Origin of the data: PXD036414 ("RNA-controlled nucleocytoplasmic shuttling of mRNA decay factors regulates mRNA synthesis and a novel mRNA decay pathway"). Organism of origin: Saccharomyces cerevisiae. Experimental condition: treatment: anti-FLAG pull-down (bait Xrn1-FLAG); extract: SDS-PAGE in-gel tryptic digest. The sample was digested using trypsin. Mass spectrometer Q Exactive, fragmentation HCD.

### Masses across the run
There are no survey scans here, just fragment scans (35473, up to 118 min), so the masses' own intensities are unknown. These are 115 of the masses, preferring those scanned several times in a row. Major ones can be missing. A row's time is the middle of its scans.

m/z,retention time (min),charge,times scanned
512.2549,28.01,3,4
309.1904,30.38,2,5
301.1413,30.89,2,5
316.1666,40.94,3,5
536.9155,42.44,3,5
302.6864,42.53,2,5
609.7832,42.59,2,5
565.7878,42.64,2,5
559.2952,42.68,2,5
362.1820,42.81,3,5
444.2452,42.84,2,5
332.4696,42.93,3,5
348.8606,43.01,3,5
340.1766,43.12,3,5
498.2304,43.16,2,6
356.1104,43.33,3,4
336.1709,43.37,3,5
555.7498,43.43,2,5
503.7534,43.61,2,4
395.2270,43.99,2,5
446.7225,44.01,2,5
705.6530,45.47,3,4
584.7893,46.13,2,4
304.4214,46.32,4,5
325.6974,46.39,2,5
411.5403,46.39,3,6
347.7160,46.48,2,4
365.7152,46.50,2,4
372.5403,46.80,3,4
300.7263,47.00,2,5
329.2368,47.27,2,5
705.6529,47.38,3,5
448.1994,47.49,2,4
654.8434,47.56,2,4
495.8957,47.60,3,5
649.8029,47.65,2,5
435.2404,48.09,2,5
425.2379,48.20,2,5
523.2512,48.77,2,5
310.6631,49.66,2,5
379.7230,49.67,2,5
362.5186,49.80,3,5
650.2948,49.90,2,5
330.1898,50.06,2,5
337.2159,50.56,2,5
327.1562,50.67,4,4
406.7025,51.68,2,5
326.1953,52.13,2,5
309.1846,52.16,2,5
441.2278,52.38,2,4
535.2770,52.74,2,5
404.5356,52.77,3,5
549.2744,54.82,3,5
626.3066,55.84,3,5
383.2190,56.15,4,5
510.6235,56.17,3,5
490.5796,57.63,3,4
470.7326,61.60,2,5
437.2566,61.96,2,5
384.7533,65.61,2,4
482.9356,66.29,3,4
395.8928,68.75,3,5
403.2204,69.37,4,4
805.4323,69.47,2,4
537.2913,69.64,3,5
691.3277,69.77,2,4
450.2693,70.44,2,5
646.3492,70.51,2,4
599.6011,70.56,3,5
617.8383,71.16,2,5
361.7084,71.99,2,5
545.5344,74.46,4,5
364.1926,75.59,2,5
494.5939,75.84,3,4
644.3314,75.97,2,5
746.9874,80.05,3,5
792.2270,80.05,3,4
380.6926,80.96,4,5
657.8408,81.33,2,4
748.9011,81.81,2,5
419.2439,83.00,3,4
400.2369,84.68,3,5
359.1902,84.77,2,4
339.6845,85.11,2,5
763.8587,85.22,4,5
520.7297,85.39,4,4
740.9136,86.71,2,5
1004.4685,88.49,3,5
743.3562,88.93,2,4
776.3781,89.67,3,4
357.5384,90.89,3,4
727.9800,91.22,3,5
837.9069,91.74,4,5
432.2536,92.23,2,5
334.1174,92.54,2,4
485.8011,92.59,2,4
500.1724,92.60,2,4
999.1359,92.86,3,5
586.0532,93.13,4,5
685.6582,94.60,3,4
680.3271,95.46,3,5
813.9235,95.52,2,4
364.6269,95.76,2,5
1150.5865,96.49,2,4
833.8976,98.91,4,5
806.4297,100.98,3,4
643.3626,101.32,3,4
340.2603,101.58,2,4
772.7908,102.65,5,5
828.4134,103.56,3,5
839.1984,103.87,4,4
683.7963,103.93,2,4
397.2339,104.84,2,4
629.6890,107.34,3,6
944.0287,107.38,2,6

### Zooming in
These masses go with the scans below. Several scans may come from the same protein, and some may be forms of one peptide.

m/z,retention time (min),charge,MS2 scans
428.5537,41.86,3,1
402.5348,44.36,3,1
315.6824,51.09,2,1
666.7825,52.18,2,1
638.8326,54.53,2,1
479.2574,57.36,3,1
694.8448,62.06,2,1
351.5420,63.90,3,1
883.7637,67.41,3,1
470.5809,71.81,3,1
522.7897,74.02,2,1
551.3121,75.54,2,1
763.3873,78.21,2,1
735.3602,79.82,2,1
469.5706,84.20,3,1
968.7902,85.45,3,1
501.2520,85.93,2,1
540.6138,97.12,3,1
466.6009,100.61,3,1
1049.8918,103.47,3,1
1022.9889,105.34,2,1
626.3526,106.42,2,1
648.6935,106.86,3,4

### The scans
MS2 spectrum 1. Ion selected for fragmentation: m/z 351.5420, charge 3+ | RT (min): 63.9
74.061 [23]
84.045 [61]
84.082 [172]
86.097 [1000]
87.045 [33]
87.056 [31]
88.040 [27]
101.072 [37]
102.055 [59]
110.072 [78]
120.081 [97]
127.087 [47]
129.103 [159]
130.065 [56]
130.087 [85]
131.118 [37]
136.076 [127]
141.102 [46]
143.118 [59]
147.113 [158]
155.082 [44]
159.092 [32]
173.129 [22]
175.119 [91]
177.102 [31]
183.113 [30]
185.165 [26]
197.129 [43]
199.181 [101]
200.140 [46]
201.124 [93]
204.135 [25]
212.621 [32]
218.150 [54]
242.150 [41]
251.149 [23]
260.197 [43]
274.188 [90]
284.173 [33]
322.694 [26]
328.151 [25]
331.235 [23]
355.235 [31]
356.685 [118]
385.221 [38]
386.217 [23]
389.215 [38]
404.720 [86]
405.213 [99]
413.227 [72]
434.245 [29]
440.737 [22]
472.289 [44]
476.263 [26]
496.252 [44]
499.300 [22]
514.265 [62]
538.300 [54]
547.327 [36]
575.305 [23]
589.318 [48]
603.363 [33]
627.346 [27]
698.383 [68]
Ions assigned: y1+ +K = 147.113; y1++ = 74.061; y2+ +H = 284.173; y3+ +T = 385.221; y4+ +E = 514.265; y5+ +I = 627.346; y6+ +A = 698.383; b3+ +LLQ = 355.235; y1-H2O+ = 129.103; y1-NH3+ = 130.087; y4-H2O+ = 496.252; y7-H2O++ = 404.720; y7-NH3++ = 405.213; a2+ = 199.181; int LQ = 242.150; immonium E-H2O = 84.045; immonium K-NH3 = 84.082; immonium L/I = 86.097; immonium Q = 101.072; immonium E = 102.055; immonium H = 110.072
Possible peptides:
  LLQAIETHK (confidence 99%)
Protein: Heat shock protein 70 homolog LHS1 (LHS1, P36016)

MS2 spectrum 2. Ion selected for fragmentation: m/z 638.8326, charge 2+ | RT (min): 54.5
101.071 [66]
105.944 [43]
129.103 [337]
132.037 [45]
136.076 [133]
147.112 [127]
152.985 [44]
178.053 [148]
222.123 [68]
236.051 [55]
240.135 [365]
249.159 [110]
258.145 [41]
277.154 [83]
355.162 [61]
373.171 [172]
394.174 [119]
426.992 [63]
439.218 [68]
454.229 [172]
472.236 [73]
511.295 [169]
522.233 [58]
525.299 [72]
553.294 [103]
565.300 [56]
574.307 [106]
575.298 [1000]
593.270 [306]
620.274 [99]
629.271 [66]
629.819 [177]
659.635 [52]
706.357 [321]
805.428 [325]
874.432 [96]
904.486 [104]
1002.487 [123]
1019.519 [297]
Ions assigned: y1+ +K = 147.112; y3+ +SC[+57.0215] = 394.174; y4+ +Q = 522.233; y5+ +A = 593.270; y6+ +L = 706.357; y7+ +V = 805.428; y8+ +V = 904.486; y9+ +D = 1019.519; y10++ +K = 574.307; b2+ +EK = 258.145; b3+ +D = 373.171; b4+ +V = 472.236; y1-H2O+ = 129.103; y9-NH3+ = 1002.487; y10-H2O++ = 565.300; b2-H2O+ = 240.135; b3-H2O+ = 355.162; b4-H2O+ = 454.229; b5-H2O+ = 553.294; b5-H2O++ = 277.154; immonium Q = 101.071
Possible peptides:
  EKDVVLAQSC[+57.0215]K (confidence 99%)
Protein: Translation initiation factor eIF2B subunit epsilon (GCD6, P32501)

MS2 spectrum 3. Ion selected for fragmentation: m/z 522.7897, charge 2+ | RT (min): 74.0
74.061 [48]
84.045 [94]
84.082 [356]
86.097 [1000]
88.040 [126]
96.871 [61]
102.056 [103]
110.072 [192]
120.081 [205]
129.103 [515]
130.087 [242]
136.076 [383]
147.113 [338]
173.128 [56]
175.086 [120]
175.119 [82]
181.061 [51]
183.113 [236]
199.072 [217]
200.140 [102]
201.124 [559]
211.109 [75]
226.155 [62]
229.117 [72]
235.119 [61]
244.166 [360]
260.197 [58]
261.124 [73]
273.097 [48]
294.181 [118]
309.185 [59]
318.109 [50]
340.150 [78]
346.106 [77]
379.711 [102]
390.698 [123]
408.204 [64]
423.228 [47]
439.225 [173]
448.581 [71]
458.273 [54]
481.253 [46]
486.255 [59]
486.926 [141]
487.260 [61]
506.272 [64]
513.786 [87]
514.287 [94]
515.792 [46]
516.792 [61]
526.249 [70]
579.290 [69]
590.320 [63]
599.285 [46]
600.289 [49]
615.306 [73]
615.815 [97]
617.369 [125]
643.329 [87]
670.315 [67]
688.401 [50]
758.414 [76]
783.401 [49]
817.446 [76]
Ions assigned: y1+ +K = 147.113; y2+ +P = 244.166; y5+ +PYI = 617.369; y5++ = 309.185; y6+ +A = 688.401; y7+ +E = 817.446; y1-H2O+ = 129.103; y1-NH3+ = 130.087; y2-H2O+ = 226.155; b2-NH3+ = 211.109; b3-NH3+ = 340.150; b6-H2O+ = 670.315; b7-H2O+ = 783.401; a2+ = 200.140; precursor-H2O++ = 513.786; immonium E-H2O = 84.045; immonium K-NH3 = 84.082; immonium L/I = 86.097; immonium E = 102.056; immonium Y = 136.076; precursor-H2O++ isotope = 514.287
Possible peptides:
  QVEAPYIPK (confidence 99%)
Protein: Serine/threonine-protein kinase CBK1 (CBK1, P53894)

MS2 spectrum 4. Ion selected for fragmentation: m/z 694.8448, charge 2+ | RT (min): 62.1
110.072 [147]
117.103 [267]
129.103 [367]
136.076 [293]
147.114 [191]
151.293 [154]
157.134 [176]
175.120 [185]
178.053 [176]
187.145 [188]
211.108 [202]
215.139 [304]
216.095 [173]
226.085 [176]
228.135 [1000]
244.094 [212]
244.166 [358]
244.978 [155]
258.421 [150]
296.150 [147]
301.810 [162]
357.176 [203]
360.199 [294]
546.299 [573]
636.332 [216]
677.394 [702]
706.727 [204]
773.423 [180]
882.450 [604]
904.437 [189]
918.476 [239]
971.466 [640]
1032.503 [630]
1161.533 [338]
Ions assigned: y1+ +R = 175.120; y3+ +GQ = 360.199; y5+ +SV = 546.299; y7+ +NL = 773.423; y10+ +N[+0.9840]GS = 1032.503; y11+ +E = 1161.533; b2+ +IN = 228.135; b3+ +E = 357.176; b2-NH3+ = 211.108
Possible peptides:
  INEN[+0.9840]GSNLSVGQR (confidence 75%)
  INENGSN[+0.9840]LSVGQR (confidence 10%)
Protein: Bile pigment transporter 1 (BPT1, P14772)

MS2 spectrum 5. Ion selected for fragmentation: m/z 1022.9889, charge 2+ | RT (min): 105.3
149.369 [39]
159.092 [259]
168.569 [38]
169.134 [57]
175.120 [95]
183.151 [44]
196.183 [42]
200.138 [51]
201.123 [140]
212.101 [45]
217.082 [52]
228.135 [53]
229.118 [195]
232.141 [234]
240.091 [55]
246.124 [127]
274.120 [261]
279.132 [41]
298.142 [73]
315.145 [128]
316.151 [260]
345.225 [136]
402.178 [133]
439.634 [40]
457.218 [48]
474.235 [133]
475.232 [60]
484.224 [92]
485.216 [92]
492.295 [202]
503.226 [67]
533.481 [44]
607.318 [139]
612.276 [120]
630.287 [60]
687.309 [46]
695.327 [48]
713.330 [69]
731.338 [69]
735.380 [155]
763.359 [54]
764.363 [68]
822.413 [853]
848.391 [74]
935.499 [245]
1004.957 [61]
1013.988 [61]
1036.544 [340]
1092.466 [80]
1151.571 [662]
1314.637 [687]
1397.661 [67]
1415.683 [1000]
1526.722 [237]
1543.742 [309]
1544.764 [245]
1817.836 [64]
Ions assigned: y1+ +R = 175.120; y2+ +G = 232.141; y3+ +L = 345.225; y4+ +F = 492.295; y5+ +D = 607.318; y6+ +Q = 735.380; y7+ +S = 822.413; y8+ +I = 935.499; y9+ +T = 1036.544; y10+ +D = 1151.571; y11+ +Y = 1314.637; y12+ +T = 1415.683; y13+ +Q = 1543.742; b2+ +VE = 229.118; b3+ +S = 316.151; b5+ +WQ = 630.287; b6+ +T = 731.338; y12-H2O+ = 1397.661; y13-NH3+ = 1526.722; b3-H2O+ = 298.142; b4-H2O+ = 484.224; b5-H2O+ = 612.276; b6-H2O+ = 713.330; b9-H2O+ = 1092.466; a2+ = 201.123; precursor-H2O++ = 1013.988; int ES = 217.082; int SW-CO = 246.124; int SW = 274.120; int WQ = 315.145; int SWQ = 402.178; int SWQT = 503.226; immonium W = 159.092
Possible peptides:
  VESWQTYDTISQDFLGR (confidence 99%)
Protein: Translation initiation factor eIF2B subunit epsilon (GCD6, P32501)

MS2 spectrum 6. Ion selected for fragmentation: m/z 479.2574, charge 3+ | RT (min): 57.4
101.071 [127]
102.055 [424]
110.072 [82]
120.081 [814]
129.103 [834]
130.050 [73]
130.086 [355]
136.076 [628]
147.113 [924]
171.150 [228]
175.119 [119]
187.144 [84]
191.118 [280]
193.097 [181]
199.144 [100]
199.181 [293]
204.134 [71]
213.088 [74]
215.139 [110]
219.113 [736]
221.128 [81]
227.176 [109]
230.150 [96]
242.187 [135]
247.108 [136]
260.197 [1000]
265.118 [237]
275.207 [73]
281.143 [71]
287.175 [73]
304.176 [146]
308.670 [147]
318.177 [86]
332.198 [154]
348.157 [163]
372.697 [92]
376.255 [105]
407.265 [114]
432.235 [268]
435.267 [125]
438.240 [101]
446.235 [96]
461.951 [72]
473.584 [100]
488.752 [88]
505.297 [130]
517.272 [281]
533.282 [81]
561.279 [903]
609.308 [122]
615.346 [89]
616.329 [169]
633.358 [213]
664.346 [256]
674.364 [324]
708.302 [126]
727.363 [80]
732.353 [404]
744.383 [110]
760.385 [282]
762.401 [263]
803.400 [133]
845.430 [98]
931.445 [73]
Ions assigned: y1+ +K = 147.113; y2+ +K = 275.207; y3+ +T = 376.255; y4+ +E = 505.297; y5+ +Q = 633.358; y6+ +E = 762.401; y7++ +L = 438.240; b2+ +RF = 304.176; b3+ +Q = 432.235; b4+ +E = 561.279; b4++ = 281.143; b5+ +L = 674.364; b6+ +E = 803.400; y1-H2O+ = 129.103; y1-NH3+ = 130.086; y5-H2O+ = 615.346; y5-NH3+ = 616.329; y5-NH3++ = 308.670; y6-H2O+ = 744.383; y6-H2O++ = 372.697; a4+ = 533.282; precursor-NH3+++ = 473.584; immonium Q = 101.071; immonium E = 102.055; immonium F = 120.081
Possible peptides:
  RFQELEQETKK (confidence 99%)
Protein: Reduced viability upon starvation protein 167 (RVS167, P39743)

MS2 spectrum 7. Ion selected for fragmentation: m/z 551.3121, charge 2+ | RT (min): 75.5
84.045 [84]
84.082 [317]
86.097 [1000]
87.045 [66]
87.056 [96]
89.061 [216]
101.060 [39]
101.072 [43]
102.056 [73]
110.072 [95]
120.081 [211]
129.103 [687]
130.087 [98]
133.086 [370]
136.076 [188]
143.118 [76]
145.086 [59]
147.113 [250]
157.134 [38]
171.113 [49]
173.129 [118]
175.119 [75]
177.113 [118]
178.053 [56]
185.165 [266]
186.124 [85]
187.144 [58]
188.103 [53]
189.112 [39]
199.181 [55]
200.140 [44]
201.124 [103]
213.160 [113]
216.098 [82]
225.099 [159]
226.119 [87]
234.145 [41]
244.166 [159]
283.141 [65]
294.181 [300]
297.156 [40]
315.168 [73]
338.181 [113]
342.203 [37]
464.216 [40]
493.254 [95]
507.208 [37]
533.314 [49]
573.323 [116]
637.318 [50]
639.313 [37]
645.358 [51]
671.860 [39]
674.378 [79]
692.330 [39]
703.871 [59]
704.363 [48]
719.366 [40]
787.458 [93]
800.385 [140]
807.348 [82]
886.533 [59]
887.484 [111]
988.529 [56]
Ions assigned: y1+ +K = 147.113; y2+ +P = 244.166; y5+ +ESI = 573.323; y6+ +T = 674.378; y7+ +L = 787.458; y9+ +SN = 988.529; b2+ +LS = 201.124; b3+ +N = 315.168; y1-H2O+ = 129.103; y1-NH3+ = 130.087; b3-H2O+ = 297.156; a2+ = 173.129; immonium E-H2O = 84.045; immonium K-NH3 = 84.082; immonium L/I = 86.097; immonium N = 87.056; immonium E = 102.056
Possible peptides:
  LSNLTESIPK (confidence 99%)
Protein: Conserved oligomeric Golgi complex subunit 3 (COG3, P40094)

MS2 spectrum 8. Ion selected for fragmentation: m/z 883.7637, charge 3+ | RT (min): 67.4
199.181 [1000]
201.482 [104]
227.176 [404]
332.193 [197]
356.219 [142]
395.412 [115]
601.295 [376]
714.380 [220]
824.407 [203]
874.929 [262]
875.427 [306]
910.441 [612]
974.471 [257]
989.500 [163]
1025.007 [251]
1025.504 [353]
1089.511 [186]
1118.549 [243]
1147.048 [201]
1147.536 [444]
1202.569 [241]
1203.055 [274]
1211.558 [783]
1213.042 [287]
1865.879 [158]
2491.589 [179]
Ions assigned: y8+ = 989.500; y9+ +E = 1118.549; y14++ = 824.407; y15++ +T = 874.929; y16++ +A = 910.441; y17++ +Q = 974.471; y18++ +T = 1025.007; y19++ +E = 1089.511; y20++ +D = 1147.048; y21++ +E = 1211.558; b2+ +LI = 227.176; b3+ +E = 356.219; y21-H2O++ = 1202.569; y21-NH3++ = 1203.055; a2+ = 199.181; y15++ isotope = 875.427; y18++ isotope = 1025.504
Possible peptides:
  LIEDETQATTNNTVEKDNNTLER isolated at M+1 (confidence 90%)
Protein: Transcription factor MBP1 (MBP1, P39678)

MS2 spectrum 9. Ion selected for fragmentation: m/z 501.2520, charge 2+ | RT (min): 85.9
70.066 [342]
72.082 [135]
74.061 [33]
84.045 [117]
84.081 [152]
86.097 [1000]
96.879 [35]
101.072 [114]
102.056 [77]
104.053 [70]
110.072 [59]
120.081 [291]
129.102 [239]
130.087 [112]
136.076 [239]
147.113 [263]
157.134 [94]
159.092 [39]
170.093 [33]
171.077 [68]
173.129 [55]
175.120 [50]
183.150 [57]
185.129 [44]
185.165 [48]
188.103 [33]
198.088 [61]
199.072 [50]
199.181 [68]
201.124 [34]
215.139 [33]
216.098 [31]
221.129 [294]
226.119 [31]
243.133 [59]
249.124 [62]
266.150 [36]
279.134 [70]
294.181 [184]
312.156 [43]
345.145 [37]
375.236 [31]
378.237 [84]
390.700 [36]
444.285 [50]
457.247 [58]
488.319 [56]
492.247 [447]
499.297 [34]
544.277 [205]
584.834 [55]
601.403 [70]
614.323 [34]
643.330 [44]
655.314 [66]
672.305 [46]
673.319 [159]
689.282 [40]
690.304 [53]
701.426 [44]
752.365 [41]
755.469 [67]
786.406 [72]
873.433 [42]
Ions assigned: y1+ +K = 147.113; y2+ +F = 294.181; y3+ +Y = 457.247; y4+ +S = 544.277; y5+ +E = 673.319; y6+ +L = 786.406; y7+ +S = 873.433; b2+ +QS = 216.098; y1-H2O+ = 129.102; y1-NH3+ = 130.087; y5-H2O+ = 655.314; b2-H2O+ = 198.088; b2-NH3+ = 199.072; b3-NH3+ = 312.156; b6-H2O+ = 690.304; a1+ = 101.072; a2+ = 188.103; precursor-H2O++ = 492.247; int SL-CO = 173.129; int SL = 201.124; int LE-CO = 215.139; int LE = 243.133; immonium E-H2O = 84.045; immonium K-NH3 = 84.081; immonium L/I = 86.097; immonium E = 102.056; immonium F = 120.081; immonium Y = 136.076
Possible peptides:
  QSLESYFK (confidence 99%)
Protein: Ribosome biogenesis protein TSR1 (TSR1, Q07381)

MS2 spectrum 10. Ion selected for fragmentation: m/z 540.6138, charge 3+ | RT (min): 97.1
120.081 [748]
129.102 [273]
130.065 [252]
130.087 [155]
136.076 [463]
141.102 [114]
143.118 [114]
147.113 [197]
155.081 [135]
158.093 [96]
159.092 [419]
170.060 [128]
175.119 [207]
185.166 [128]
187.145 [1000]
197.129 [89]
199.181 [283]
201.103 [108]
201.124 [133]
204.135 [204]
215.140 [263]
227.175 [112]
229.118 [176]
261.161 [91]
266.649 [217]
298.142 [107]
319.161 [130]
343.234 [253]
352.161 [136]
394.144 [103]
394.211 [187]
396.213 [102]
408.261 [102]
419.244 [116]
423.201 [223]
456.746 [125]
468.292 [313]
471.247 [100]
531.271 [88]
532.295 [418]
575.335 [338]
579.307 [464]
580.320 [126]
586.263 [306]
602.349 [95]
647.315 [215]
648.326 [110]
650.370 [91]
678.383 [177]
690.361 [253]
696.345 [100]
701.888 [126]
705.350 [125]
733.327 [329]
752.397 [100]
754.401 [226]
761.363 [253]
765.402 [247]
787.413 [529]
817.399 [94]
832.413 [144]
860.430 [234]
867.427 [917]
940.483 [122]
Ions assigned: y1+ +R = 175.119; y4+ +PIM[+15.9949] = 532.295; y4++ = 266.649; y5+ +D = 647.315; b6+ = 761.363; b7+ +V = 860.430; y1-NH3+ = 158.093; y4-CH4SO+ = 468.292; immonium F = 120.081; immonium Y = 136.076
Possible peptides:
  ALHYFEVLDPIM[+15.9949]R (confidence 90%)
Protein: Conserved oligomeric Golgi complex subunit 3 (COG3, P40094)

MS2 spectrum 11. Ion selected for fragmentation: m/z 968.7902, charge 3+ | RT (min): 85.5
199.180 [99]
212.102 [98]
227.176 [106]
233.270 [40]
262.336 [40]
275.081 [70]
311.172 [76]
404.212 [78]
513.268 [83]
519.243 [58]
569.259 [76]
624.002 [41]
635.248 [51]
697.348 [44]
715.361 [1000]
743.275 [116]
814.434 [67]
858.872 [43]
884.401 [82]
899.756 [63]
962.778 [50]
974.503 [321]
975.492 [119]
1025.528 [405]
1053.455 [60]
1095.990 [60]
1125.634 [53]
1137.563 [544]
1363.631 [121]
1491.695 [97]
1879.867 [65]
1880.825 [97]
Ions assigned: y3+ +QEK = 404.212; y4+ +D = 519.243; y6+ +PV = 715.361; y7+ +V = 814.434; y9+ +PN = 1025.528; y9++ = 513.268; y15++ = 884.401; b2+ +LL = 227.176; b8+ = 974.503; b9+ +Y = 1137.563; b11+ +PE = 1363.631; b12+ +Q = 1491.695; y6-H2O+ = 697.348; a2+ = 199.180; precursor-H2O+++ = 962.778; int NP = 212.102; int NC[+57.0215] = 275.081; int PNV = 311.172; int PVDQE = 569.259; int PEQNC[+57.0215]N = 743.275
Possible peptides:
  LLVDDRFDYPEQNC[+57.0215]NPNVPVDQEK (confidence 90%)
Protein: E3 ubiquitin-protein ligase MAG2 (MAG2, Q06436)

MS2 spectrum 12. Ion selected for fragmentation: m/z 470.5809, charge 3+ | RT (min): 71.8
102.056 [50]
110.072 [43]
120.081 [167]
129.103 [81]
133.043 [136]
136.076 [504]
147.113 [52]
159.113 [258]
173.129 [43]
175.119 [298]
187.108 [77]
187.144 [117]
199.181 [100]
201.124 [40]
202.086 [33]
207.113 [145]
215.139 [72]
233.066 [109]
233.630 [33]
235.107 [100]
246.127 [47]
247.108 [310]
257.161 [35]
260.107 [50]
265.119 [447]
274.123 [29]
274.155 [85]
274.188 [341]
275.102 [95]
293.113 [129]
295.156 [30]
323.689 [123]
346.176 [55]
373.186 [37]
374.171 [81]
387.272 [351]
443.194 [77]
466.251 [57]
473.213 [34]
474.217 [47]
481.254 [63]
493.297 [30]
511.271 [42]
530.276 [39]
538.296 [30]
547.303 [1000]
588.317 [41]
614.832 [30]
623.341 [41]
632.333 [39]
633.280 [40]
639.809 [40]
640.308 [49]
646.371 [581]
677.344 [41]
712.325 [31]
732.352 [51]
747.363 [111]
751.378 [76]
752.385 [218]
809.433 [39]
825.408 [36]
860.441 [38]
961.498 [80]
Ions assigned: y1+ +R = 175.119; y5+ = 632.333; y6+ +D = 747.363; y7+ +I = 860.441; y8+ +T = 961.498; y8++ = 481.254; y10++ +TL = 588.317; b2+ +YA = 235.107; y11-H2O++ = 614.832; a2+ = 207.113; immonium E = 102.056; immonium Y = 136.076
Possible peptides:
  YATLTIDEAEKR (confidence 99%)
Protein: Transcription initiation factor IIF subunit alpha (TFG1, P41895)

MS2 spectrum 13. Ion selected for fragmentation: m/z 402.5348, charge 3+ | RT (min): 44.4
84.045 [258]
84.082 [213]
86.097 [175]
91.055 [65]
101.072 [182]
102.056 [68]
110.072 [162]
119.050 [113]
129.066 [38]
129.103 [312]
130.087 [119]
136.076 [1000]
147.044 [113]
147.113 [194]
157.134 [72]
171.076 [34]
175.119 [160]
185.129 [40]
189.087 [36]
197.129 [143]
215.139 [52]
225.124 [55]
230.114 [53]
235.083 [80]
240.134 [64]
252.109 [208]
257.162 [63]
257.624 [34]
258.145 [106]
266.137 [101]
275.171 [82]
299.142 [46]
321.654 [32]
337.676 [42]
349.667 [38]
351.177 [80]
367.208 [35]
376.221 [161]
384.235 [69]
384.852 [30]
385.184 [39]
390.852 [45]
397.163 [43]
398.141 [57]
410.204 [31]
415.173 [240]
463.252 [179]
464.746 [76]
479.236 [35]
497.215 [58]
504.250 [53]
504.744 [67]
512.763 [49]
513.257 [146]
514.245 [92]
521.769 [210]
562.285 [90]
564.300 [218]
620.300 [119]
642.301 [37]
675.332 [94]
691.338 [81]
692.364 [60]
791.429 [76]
Ions assigned: y1+ +K = 147.113; y2+ +Q = 275.171; y3+ +T = 376.221; y4+ +S = 463.252; y5+ +T = 564.300; y6+ +Q = 692.364; y7+ +V = 791.429; y8++ +H = 464.746; y9++ +N = 521.769; b3+ +YNH = 415.173; b4+ +V = 514.245; b4++ = 257.624; b5+ +Q = 642.301; b5++ = 321.654; y1-H2O+ = 129.103; y1-NH3+ = 130.087; y2-H2O+ = 257.162; y2-NH3+ = 258.145; y6-NH3+ = 675.332; y6-H2O++ = 337.676; y9-H2O++ = 512.763; y9-NH3++ = 513.257; b3-H2O+ = 397.163; b4-NH3+ = 497.215; int TS-H2O = 171.076; int TS = 189.087; int QT = 230.114; int NH = 252.109; int NHV = 351.177; int NHVQ = 479.236; immonium Q-NH3 = 84.045; immonium K-NH3 = 84.082; immonium Q = 101.072; immonium H = 110.072; immonium Y = 136.076
Possible peptides:
  YNHVQTSTQK (confidence 99%)
Protein: Protein MRH1 (MRH1, Q12117) (or a close relative)

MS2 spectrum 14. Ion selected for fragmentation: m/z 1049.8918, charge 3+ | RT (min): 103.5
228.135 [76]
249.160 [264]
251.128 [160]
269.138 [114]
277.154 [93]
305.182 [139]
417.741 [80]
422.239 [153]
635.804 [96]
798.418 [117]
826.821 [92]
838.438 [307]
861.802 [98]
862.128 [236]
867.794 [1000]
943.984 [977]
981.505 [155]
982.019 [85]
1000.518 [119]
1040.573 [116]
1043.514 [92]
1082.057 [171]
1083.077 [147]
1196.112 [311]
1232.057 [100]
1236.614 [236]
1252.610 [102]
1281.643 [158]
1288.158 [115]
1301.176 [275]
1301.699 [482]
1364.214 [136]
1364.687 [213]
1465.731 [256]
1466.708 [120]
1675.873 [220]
Ions assigned: no assignments
Possible peptides: unidentified

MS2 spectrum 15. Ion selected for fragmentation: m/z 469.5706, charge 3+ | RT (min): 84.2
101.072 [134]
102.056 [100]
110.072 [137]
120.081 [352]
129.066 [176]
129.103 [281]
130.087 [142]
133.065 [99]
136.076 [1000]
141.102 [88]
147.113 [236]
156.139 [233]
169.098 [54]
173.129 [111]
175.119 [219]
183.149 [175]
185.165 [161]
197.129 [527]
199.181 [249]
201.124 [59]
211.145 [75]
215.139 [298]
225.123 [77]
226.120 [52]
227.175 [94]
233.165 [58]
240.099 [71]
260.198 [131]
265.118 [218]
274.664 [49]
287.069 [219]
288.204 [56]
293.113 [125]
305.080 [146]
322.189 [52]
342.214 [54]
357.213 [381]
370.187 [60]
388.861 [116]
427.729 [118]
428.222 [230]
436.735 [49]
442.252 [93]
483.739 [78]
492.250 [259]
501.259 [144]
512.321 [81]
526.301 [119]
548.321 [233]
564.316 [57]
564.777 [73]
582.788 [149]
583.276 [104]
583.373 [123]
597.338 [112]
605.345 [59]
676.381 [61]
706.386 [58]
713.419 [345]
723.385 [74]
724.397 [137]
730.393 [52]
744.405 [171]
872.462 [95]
Ions assigned: y1+ +K = 147.113; y2+ +L = 260.198; y4+ +HE = 526.301; y5+ +A = 597.338; y6+ +F = 744.405; y7+ +Q = 872.462; y7++ = 436.735; y8++ +E = 501.259; y9++ +Y = 582.788; y9+++ = 388.861; y1-H2O+ = 129.103; y1-NH3+ = 130.087; y7-H2O++ = 427.729; y7-NH3++ = 428.222; y8-H2O++ = 492.250; b2-H2O+ = 225.123; a1+ = 102.056; a2+ = 215.139; immonium Q = 101.072; immonium H = 110.072; immonium F = 120.081; immonium Y = 136.076
Possible peptides:
  EIYEQFAHELK (confidence 99%)
Protein: E3 ubiquitin-protein ligase MAG2 (MAG2, Q06436)

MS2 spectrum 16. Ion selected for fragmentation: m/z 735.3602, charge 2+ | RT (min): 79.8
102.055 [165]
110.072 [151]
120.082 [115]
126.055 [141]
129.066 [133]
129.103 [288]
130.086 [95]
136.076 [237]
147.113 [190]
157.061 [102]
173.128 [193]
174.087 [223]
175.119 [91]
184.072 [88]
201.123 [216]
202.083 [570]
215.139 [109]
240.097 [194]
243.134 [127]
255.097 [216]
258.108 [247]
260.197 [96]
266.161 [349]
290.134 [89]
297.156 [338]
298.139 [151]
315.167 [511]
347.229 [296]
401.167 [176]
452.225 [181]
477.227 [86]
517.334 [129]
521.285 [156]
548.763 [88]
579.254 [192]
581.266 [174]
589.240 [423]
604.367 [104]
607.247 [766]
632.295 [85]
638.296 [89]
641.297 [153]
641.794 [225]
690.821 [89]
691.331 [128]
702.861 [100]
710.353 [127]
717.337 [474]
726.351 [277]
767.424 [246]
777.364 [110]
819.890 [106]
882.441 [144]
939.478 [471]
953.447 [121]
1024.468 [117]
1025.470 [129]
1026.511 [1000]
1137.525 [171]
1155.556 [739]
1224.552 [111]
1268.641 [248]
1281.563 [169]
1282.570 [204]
Ions assigned: y1+ +K = 147.113; y2+ +I = 260.197; y3+ +S = 347.229; y5+ +GI = 517.334; y6+ +S = 604.367; y7+ +Y = 767.424; y9+ +GD = 939.478; y10+ +S = 1026.511; y11+ +E = 1155.556; y12+ +L = 1268.641; b2+ +NS = 202.083; b3+ +L = 315.167; y1-H2O+ = 129.103; y1-NH3+ = 130.086; b2-H2O+ = 184.072; b3-H2O+ = 297.156; b3-NH3+ = 298.139; a2+ = 174.087; precursor-H2O++ = 726.351; int SL-CO = 173.128; int SL = 201.123; int LE-CO = 215.139; int LE = 243.134; immonium E = 102.055; immonium Y = 136.076
Possible peptides:
  NSLESGDYSGISIK (confidence 99%)
Protein: Transcription initiation factor TFIID subunit 7 (TAF7, Q05021)

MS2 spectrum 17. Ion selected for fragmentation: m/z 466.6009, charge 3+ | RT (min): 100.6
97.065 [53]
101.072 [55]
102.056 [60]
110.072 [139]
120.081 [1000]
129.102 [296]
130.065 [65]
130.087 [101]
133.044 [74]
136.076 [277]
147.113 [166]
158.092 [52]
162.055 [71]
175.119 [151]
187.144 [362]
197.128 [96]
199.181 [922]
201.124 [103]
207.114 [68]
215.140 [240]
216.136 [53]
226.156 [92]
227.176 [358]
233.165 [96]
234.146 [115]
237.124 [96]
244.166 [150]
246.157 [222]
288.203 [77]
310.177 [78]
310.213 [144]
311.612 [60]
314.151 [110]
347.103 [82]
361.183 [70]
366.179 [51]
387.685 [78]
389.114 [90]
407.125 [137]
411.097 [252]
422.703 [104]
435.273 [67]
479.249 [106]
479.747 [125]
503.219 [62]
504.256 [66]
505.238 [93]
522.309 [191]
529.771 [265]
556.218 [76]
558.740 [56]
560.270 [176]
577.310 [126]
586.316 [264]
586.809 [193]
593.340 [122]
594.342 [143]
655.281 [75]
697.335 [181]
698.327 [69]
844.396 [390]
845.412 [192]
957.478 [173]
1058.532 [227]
Ions assigned: y1+ +K = 147.113; y2+ +S = 234.146; y4+ +YY = 560.270; y5+ +H = 697.335; y6+ +F = 844.396; y6++ = 422.703; y7+ +I = 957.478; y7++ = 479.249; y8+ +T = 1058.532; y8++ = 529.771; y9++ +L = 586.316; b2+ +IL = 227.176; y1-H2O+ = 129.102; y1-NH3+ = 130.087; y2-H2O+ = 216.136; y9-H2O++ = 577.310; a2+ = 199.181; int LT-CO = 187.144; int LT-H2O = 197.128; int LT = 215.140; immonium H = 110.072; immonium F = 120.081; immonium Y = 136.076; y7++ isotope = 479.747
Possible peptides:
  ILLTIFHYYSK (confidence 99%)
Protein: E3 ubiquitin-protein ligase MAG2 (MAG2, Q06436)

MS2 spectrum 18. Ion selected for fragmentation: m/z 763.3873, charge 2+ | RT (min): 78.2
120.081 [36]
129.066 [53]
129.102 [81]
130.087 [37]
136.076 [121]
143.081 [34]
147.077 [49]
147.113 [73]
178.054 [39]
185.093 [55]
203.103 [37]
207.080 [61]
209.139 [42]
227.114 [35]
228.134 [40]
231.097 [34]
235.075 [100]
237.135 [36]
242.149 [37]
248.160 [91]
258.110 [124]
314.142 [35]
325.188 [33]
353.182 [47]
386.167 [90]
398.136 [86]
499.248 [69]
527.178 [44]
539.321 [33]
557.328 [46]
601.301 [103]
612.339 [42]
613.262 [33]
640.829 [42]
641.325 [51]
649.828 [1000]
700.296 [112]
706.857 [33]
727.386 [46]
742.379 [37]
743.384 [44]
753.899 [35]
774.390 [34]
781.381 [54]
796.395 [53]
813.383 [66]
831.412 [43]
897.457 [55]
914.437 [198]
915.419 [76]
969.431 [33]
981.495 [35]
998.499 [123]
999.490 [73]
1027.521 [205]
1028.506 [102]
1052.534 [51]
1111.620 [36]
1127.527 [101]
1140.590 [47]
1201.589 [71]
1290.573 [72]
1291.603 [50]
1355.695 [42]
Ions assigned: y2+ +HA = 227.114; y3+ +S = 314.142; y6+ +NAN = 613.262; y7+ +S = 700.296; y8+ +I = 813.383; y9+ +T = 914.437; y10+ +I = 1027.521; y11+ +I = 1140.590; b2+ +GA = 129.066; b3+ +E = 258.110; b4+ +Q = 386.167; b5+ +I = 499.248; b6+ +I = 612.339
Possible peptides:
  GAEQIITISNANSHA (confidence 99%)
Protein: Transcription factor MBP1 (MBP1, P39678)

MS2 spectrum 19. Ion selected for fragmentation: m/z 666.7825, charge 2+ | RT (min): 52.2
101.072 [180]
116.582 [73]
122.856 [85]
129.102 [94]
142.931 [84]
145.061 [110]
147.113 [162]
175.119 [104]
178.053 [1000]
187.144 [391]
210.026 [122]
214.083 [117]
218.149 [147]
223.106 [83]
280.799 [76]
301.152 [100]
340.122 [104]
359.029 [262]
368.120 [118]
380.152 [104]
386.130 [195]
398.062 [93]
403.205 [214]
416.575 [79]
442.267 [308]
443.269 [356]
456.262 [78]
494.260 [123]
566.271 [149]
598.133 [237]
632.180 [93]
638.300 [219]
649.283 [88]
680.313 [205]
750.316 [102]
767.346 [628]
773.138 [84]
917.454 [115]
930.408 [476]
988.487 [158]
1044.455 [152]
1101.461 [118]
Ions assigned: y1+ +R = 175.119; y3+ +NN = 403.205; y4+ +Y = 566.271; y5+ +N = 680.313; y6+ +S = 767.346; y7+ +Y = 930.408; y8+ +N = 1044.455; y9+ +G = 1101.461; b2+ +GS = 145.061; y6-NH3+ = 750.316; b3-H2O+ = 214.083; b5-NH3+ = 386.130
Possible peptides:
  GSSGNYSNYNNR (confidence 99%)
Protein: Protein PSP2 (PSP2, P50109)

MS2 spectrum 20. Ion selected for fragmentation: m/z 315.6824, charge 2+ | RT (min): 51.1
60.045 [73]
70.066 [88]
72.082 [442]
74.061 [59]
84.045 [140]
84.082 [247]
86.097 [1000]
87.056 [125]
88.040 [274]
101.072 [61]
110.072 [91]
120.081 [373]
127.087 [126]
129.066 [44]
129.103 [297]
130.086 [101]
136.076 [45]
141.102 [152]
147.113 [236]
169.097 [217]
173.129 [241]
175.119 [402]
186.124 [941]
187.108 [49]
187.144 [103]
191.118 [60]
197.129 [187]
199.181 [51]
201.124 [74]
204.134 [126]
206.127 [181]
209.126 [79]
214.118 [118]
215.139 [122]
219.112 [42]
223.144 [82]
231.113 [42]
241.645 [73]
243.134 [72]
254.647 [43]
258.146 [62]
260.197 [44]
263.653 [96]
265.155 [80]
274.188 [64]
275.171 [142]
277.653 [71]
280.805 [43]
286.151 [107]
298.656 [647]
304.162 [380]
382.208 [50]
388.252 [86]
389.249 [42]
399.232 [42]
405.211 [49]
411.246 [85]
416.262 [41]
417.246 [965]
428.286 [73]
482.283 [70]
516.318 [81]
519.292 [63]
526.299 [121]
Ions assigned: no assignments
Possible peptides: no confident match

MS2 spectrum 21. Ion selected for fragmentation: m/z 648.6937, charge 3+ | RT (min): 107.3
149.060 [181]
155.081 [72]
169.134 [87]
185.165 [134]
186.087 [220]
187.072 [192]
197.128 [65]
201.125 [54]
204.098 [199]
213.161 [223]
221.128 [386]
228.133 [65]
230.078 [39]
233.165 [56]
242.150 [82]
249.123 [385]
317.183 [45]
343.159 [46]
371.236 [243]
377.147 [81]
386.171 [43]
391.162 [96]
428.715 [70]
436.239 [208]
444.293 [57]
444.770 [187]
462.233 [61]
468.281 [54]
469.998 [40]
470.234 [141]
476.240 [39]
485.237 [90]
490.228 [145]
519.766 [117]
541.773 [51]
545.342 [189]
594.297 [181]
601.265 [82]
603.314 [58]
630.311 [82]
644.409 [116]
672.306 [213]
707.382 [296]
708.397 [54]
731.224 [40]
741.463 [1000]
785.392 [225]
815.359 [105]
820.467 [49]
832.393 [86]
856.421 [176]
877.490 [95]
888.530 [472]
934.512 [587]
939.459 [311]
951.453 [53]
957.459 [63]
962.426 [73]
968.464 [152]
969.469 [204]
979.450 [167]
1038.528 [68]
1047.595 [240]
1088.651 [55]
Ions assigned: no assignments
Possible peptides: no peptide assigned

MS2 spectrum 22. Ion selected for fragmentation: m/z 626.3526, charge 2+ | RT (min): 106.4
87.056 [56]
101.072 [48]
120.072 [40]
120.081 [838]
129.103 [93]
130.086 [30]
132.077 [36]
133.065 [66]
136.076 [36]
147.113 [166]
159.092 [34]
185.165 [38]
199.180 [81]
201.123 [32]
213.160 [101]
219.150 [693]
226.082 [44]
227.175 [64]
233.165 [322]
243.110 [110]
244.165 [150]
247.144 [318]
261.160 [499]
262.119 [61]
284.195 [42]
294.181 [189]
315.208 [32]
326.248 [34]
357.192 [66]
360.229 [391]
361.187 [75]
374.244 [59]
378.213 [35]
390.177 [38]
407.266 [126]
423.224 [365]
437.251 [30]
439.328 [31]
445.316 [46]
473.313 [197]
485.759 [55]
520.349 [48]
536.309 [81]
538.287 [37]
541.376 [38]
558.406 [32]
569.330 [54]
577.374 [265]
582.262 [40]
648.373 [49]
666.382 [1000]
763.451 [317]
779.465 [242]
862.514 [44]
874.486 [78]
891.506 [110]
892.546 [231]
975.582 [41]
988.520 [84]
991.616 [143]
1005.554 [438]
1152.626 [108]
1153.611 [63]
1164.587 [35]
Ions assigned: y1+ +K = 147.113; y2+ +F = 294.181; y3+ +L = 407.266; y4+ +L = 520.349; y5+ +G = 577.374; y6+ +W = 763.451; y7+ +Q = 891.506; y8+ +N = 1005.554; y9+ +F = 1152.626; b2+ +VF = 247.144; b3+ +N = 361.187; y1-H2O+ = 129.103; y1-NH3+ = 130.086; y7-NH3+ = 874.486; y8-NH3+ = 988.520; a2+ = 219.150; int LL-CO = 199.180; int LL = 227.175; int LF-CO = 233.165; int NQ = 243.110; int LF = 261.160; int FN = 262.119; int GLL = 284.195; int WGL = 357.192; int LLF = 374.244; int FNQ = 390.177; immonium N = 87.056; immonium Q = 101.072; immonium F = 120.081; immonium W = 159.092
Possible peptides:
  VFNQWGLLFK (confidence 90%)
Protein: Translation initiation factor eIF2B subunit epsilon (GCD6, P32501)

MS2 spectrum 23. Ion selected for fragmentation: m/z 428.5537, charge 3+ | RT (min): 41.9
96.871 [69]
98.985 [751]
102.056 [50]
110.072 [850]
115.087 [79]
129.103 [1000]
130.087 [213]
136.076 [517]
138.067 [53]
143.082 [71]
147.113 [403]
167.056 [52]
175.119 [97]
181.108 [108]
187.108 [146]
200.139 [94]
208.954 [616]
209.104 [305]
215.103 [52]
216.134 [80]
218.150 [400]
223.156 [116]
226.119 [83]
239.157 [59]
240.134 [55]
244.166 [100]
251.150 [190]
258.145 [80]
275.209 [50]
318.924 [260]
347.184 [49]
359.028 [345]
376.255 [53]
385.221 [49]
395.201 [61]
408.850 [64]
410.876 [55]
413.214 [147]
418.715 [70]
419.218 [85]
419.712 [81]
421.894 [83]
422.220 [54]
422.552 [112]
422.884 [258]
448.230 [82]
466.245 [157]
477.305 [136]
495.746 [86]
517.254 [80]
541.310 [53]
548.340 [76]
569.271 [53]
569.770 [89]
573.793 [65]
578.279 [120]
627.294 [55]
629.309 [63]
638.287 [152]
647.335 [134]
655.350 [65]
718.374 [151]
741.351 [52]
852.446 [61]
Ions assigned: y1+ +K = 147.113; y3+ +HE = 413.214; y4+ +K = 541.310; y5+ +N = 655.350; y8++ +NTY = 517.254; y9++ +L = 573.793; b2+ +HL = 251.150; b4+ +NT = 466.245; b5+ +Y = 629.309; b9++ = 569.271; y1-H2O+ = 129.103; y1-NH3+ = 130.087; y2-H2O+ = 258.145; y3-H2O+ = 395.201; b3-H2O+ = 347.184; b4-H2O+ = 448.230; b8-H2O++ = 495.746; a2+ = 223.156; precursor-H2O+++ = 422.552; precursor-NH3+++ = 422.884; immonium E = 102.056; immonium H = 110.072; immonium Y = 136.076
Possible peptides:
  HLNTYNKHEK (confidence 99%)
Protein: Reduced viability upon starvation protein 167 (RVS167, P39743)

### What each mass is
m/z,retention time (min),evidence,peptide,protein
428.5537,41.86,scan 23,HLNTYNKHEK,RVS167
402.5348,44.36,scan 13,YNHVQTSTQK,MRH1 (or a close relative)
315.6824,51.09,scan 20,unknown,-
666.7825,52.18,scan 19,GSSGNYSNYNNR,PSP2
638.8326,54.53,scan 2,EKDVVLAQSC[+57.0215]K,GCD6
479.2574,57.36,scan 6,RFQELEQETKK,RVS167
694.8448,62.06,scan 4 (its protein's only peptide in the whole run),INEN[+0.9840]GSNLSVGQR (site uncertain),BPT1 (rests on one peptide)
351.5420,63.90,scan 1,LLQAIETHK,LHS1
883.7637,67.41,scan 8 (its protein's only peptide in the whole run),LIEDETQATTNNTVEKDNNTLER isolated at M+1,MBP1 (rests on one peptide)
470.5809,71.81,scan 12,YATLTIDEAEKR,TFG1
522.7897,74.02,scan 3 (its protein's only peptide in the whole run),QVEAPYIPK,CBK1 (rests on one peptide)
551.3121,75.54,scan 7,LSNLTESIPK,COG3
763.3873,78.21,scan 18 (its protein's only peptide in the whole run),GAEQIITISNANSHA,MBP1 (rests on one peptide)
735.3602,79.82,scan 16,NSLESGDYSGISIK,TAF7
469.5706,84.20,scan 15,EIYEQFAHELK,MAG2
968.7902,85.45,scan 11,LLVDDRFDYPEQNC[+57.0215]NPNVPVDQEK,MAG2
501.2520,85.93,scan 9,QSLESYFK,TSR1
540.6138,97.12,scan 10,ALHYFEVLDPIM[+15.9949]R,COG3
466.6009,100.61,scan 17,ILLTIFHYYSK,MAG2
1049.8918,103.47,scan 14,unknown,-
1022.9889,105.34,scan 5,VESWQTYDTISQDFLGR,GCD6
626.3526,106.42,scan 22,VFNQWGLLFK,GCD6
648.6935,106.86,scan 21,unknown,-

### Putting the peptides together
- Scans 2, 5 and 22: 3 peptides of Translation initiation factor eIF2B subunit epsilon (GCD6, P32501). These scans cover residues 285-301, 328-338 and 614-623 of its 712 residues.
- Scans 6 and 23: 2 peptides of Reduced viability upon starvation protein 167 (RVS167, P39743). These scans cover residues 38-48 and 159-168 of its 482 residues.
- Scans 7 and 10: 2 peptides of Conserved oligomeric Golgi complex subunit 3 (COG3, P40094). These scans cover residues 142-164 of its 801 residues.
- Scans 8 and 18: 2 peptides of Transcription factor MBP1 (MBP1, P39678). These scans cover residues 728-750 and 819-833 of its 833 residues.
- Scans 11, 15 and 17: 3 peptides of E3 ubiquitin-protein ligase MAG2 (MAG2, Q06436). These scans cover residues 160-183, 435-445 and 499-509 of its 670 residues.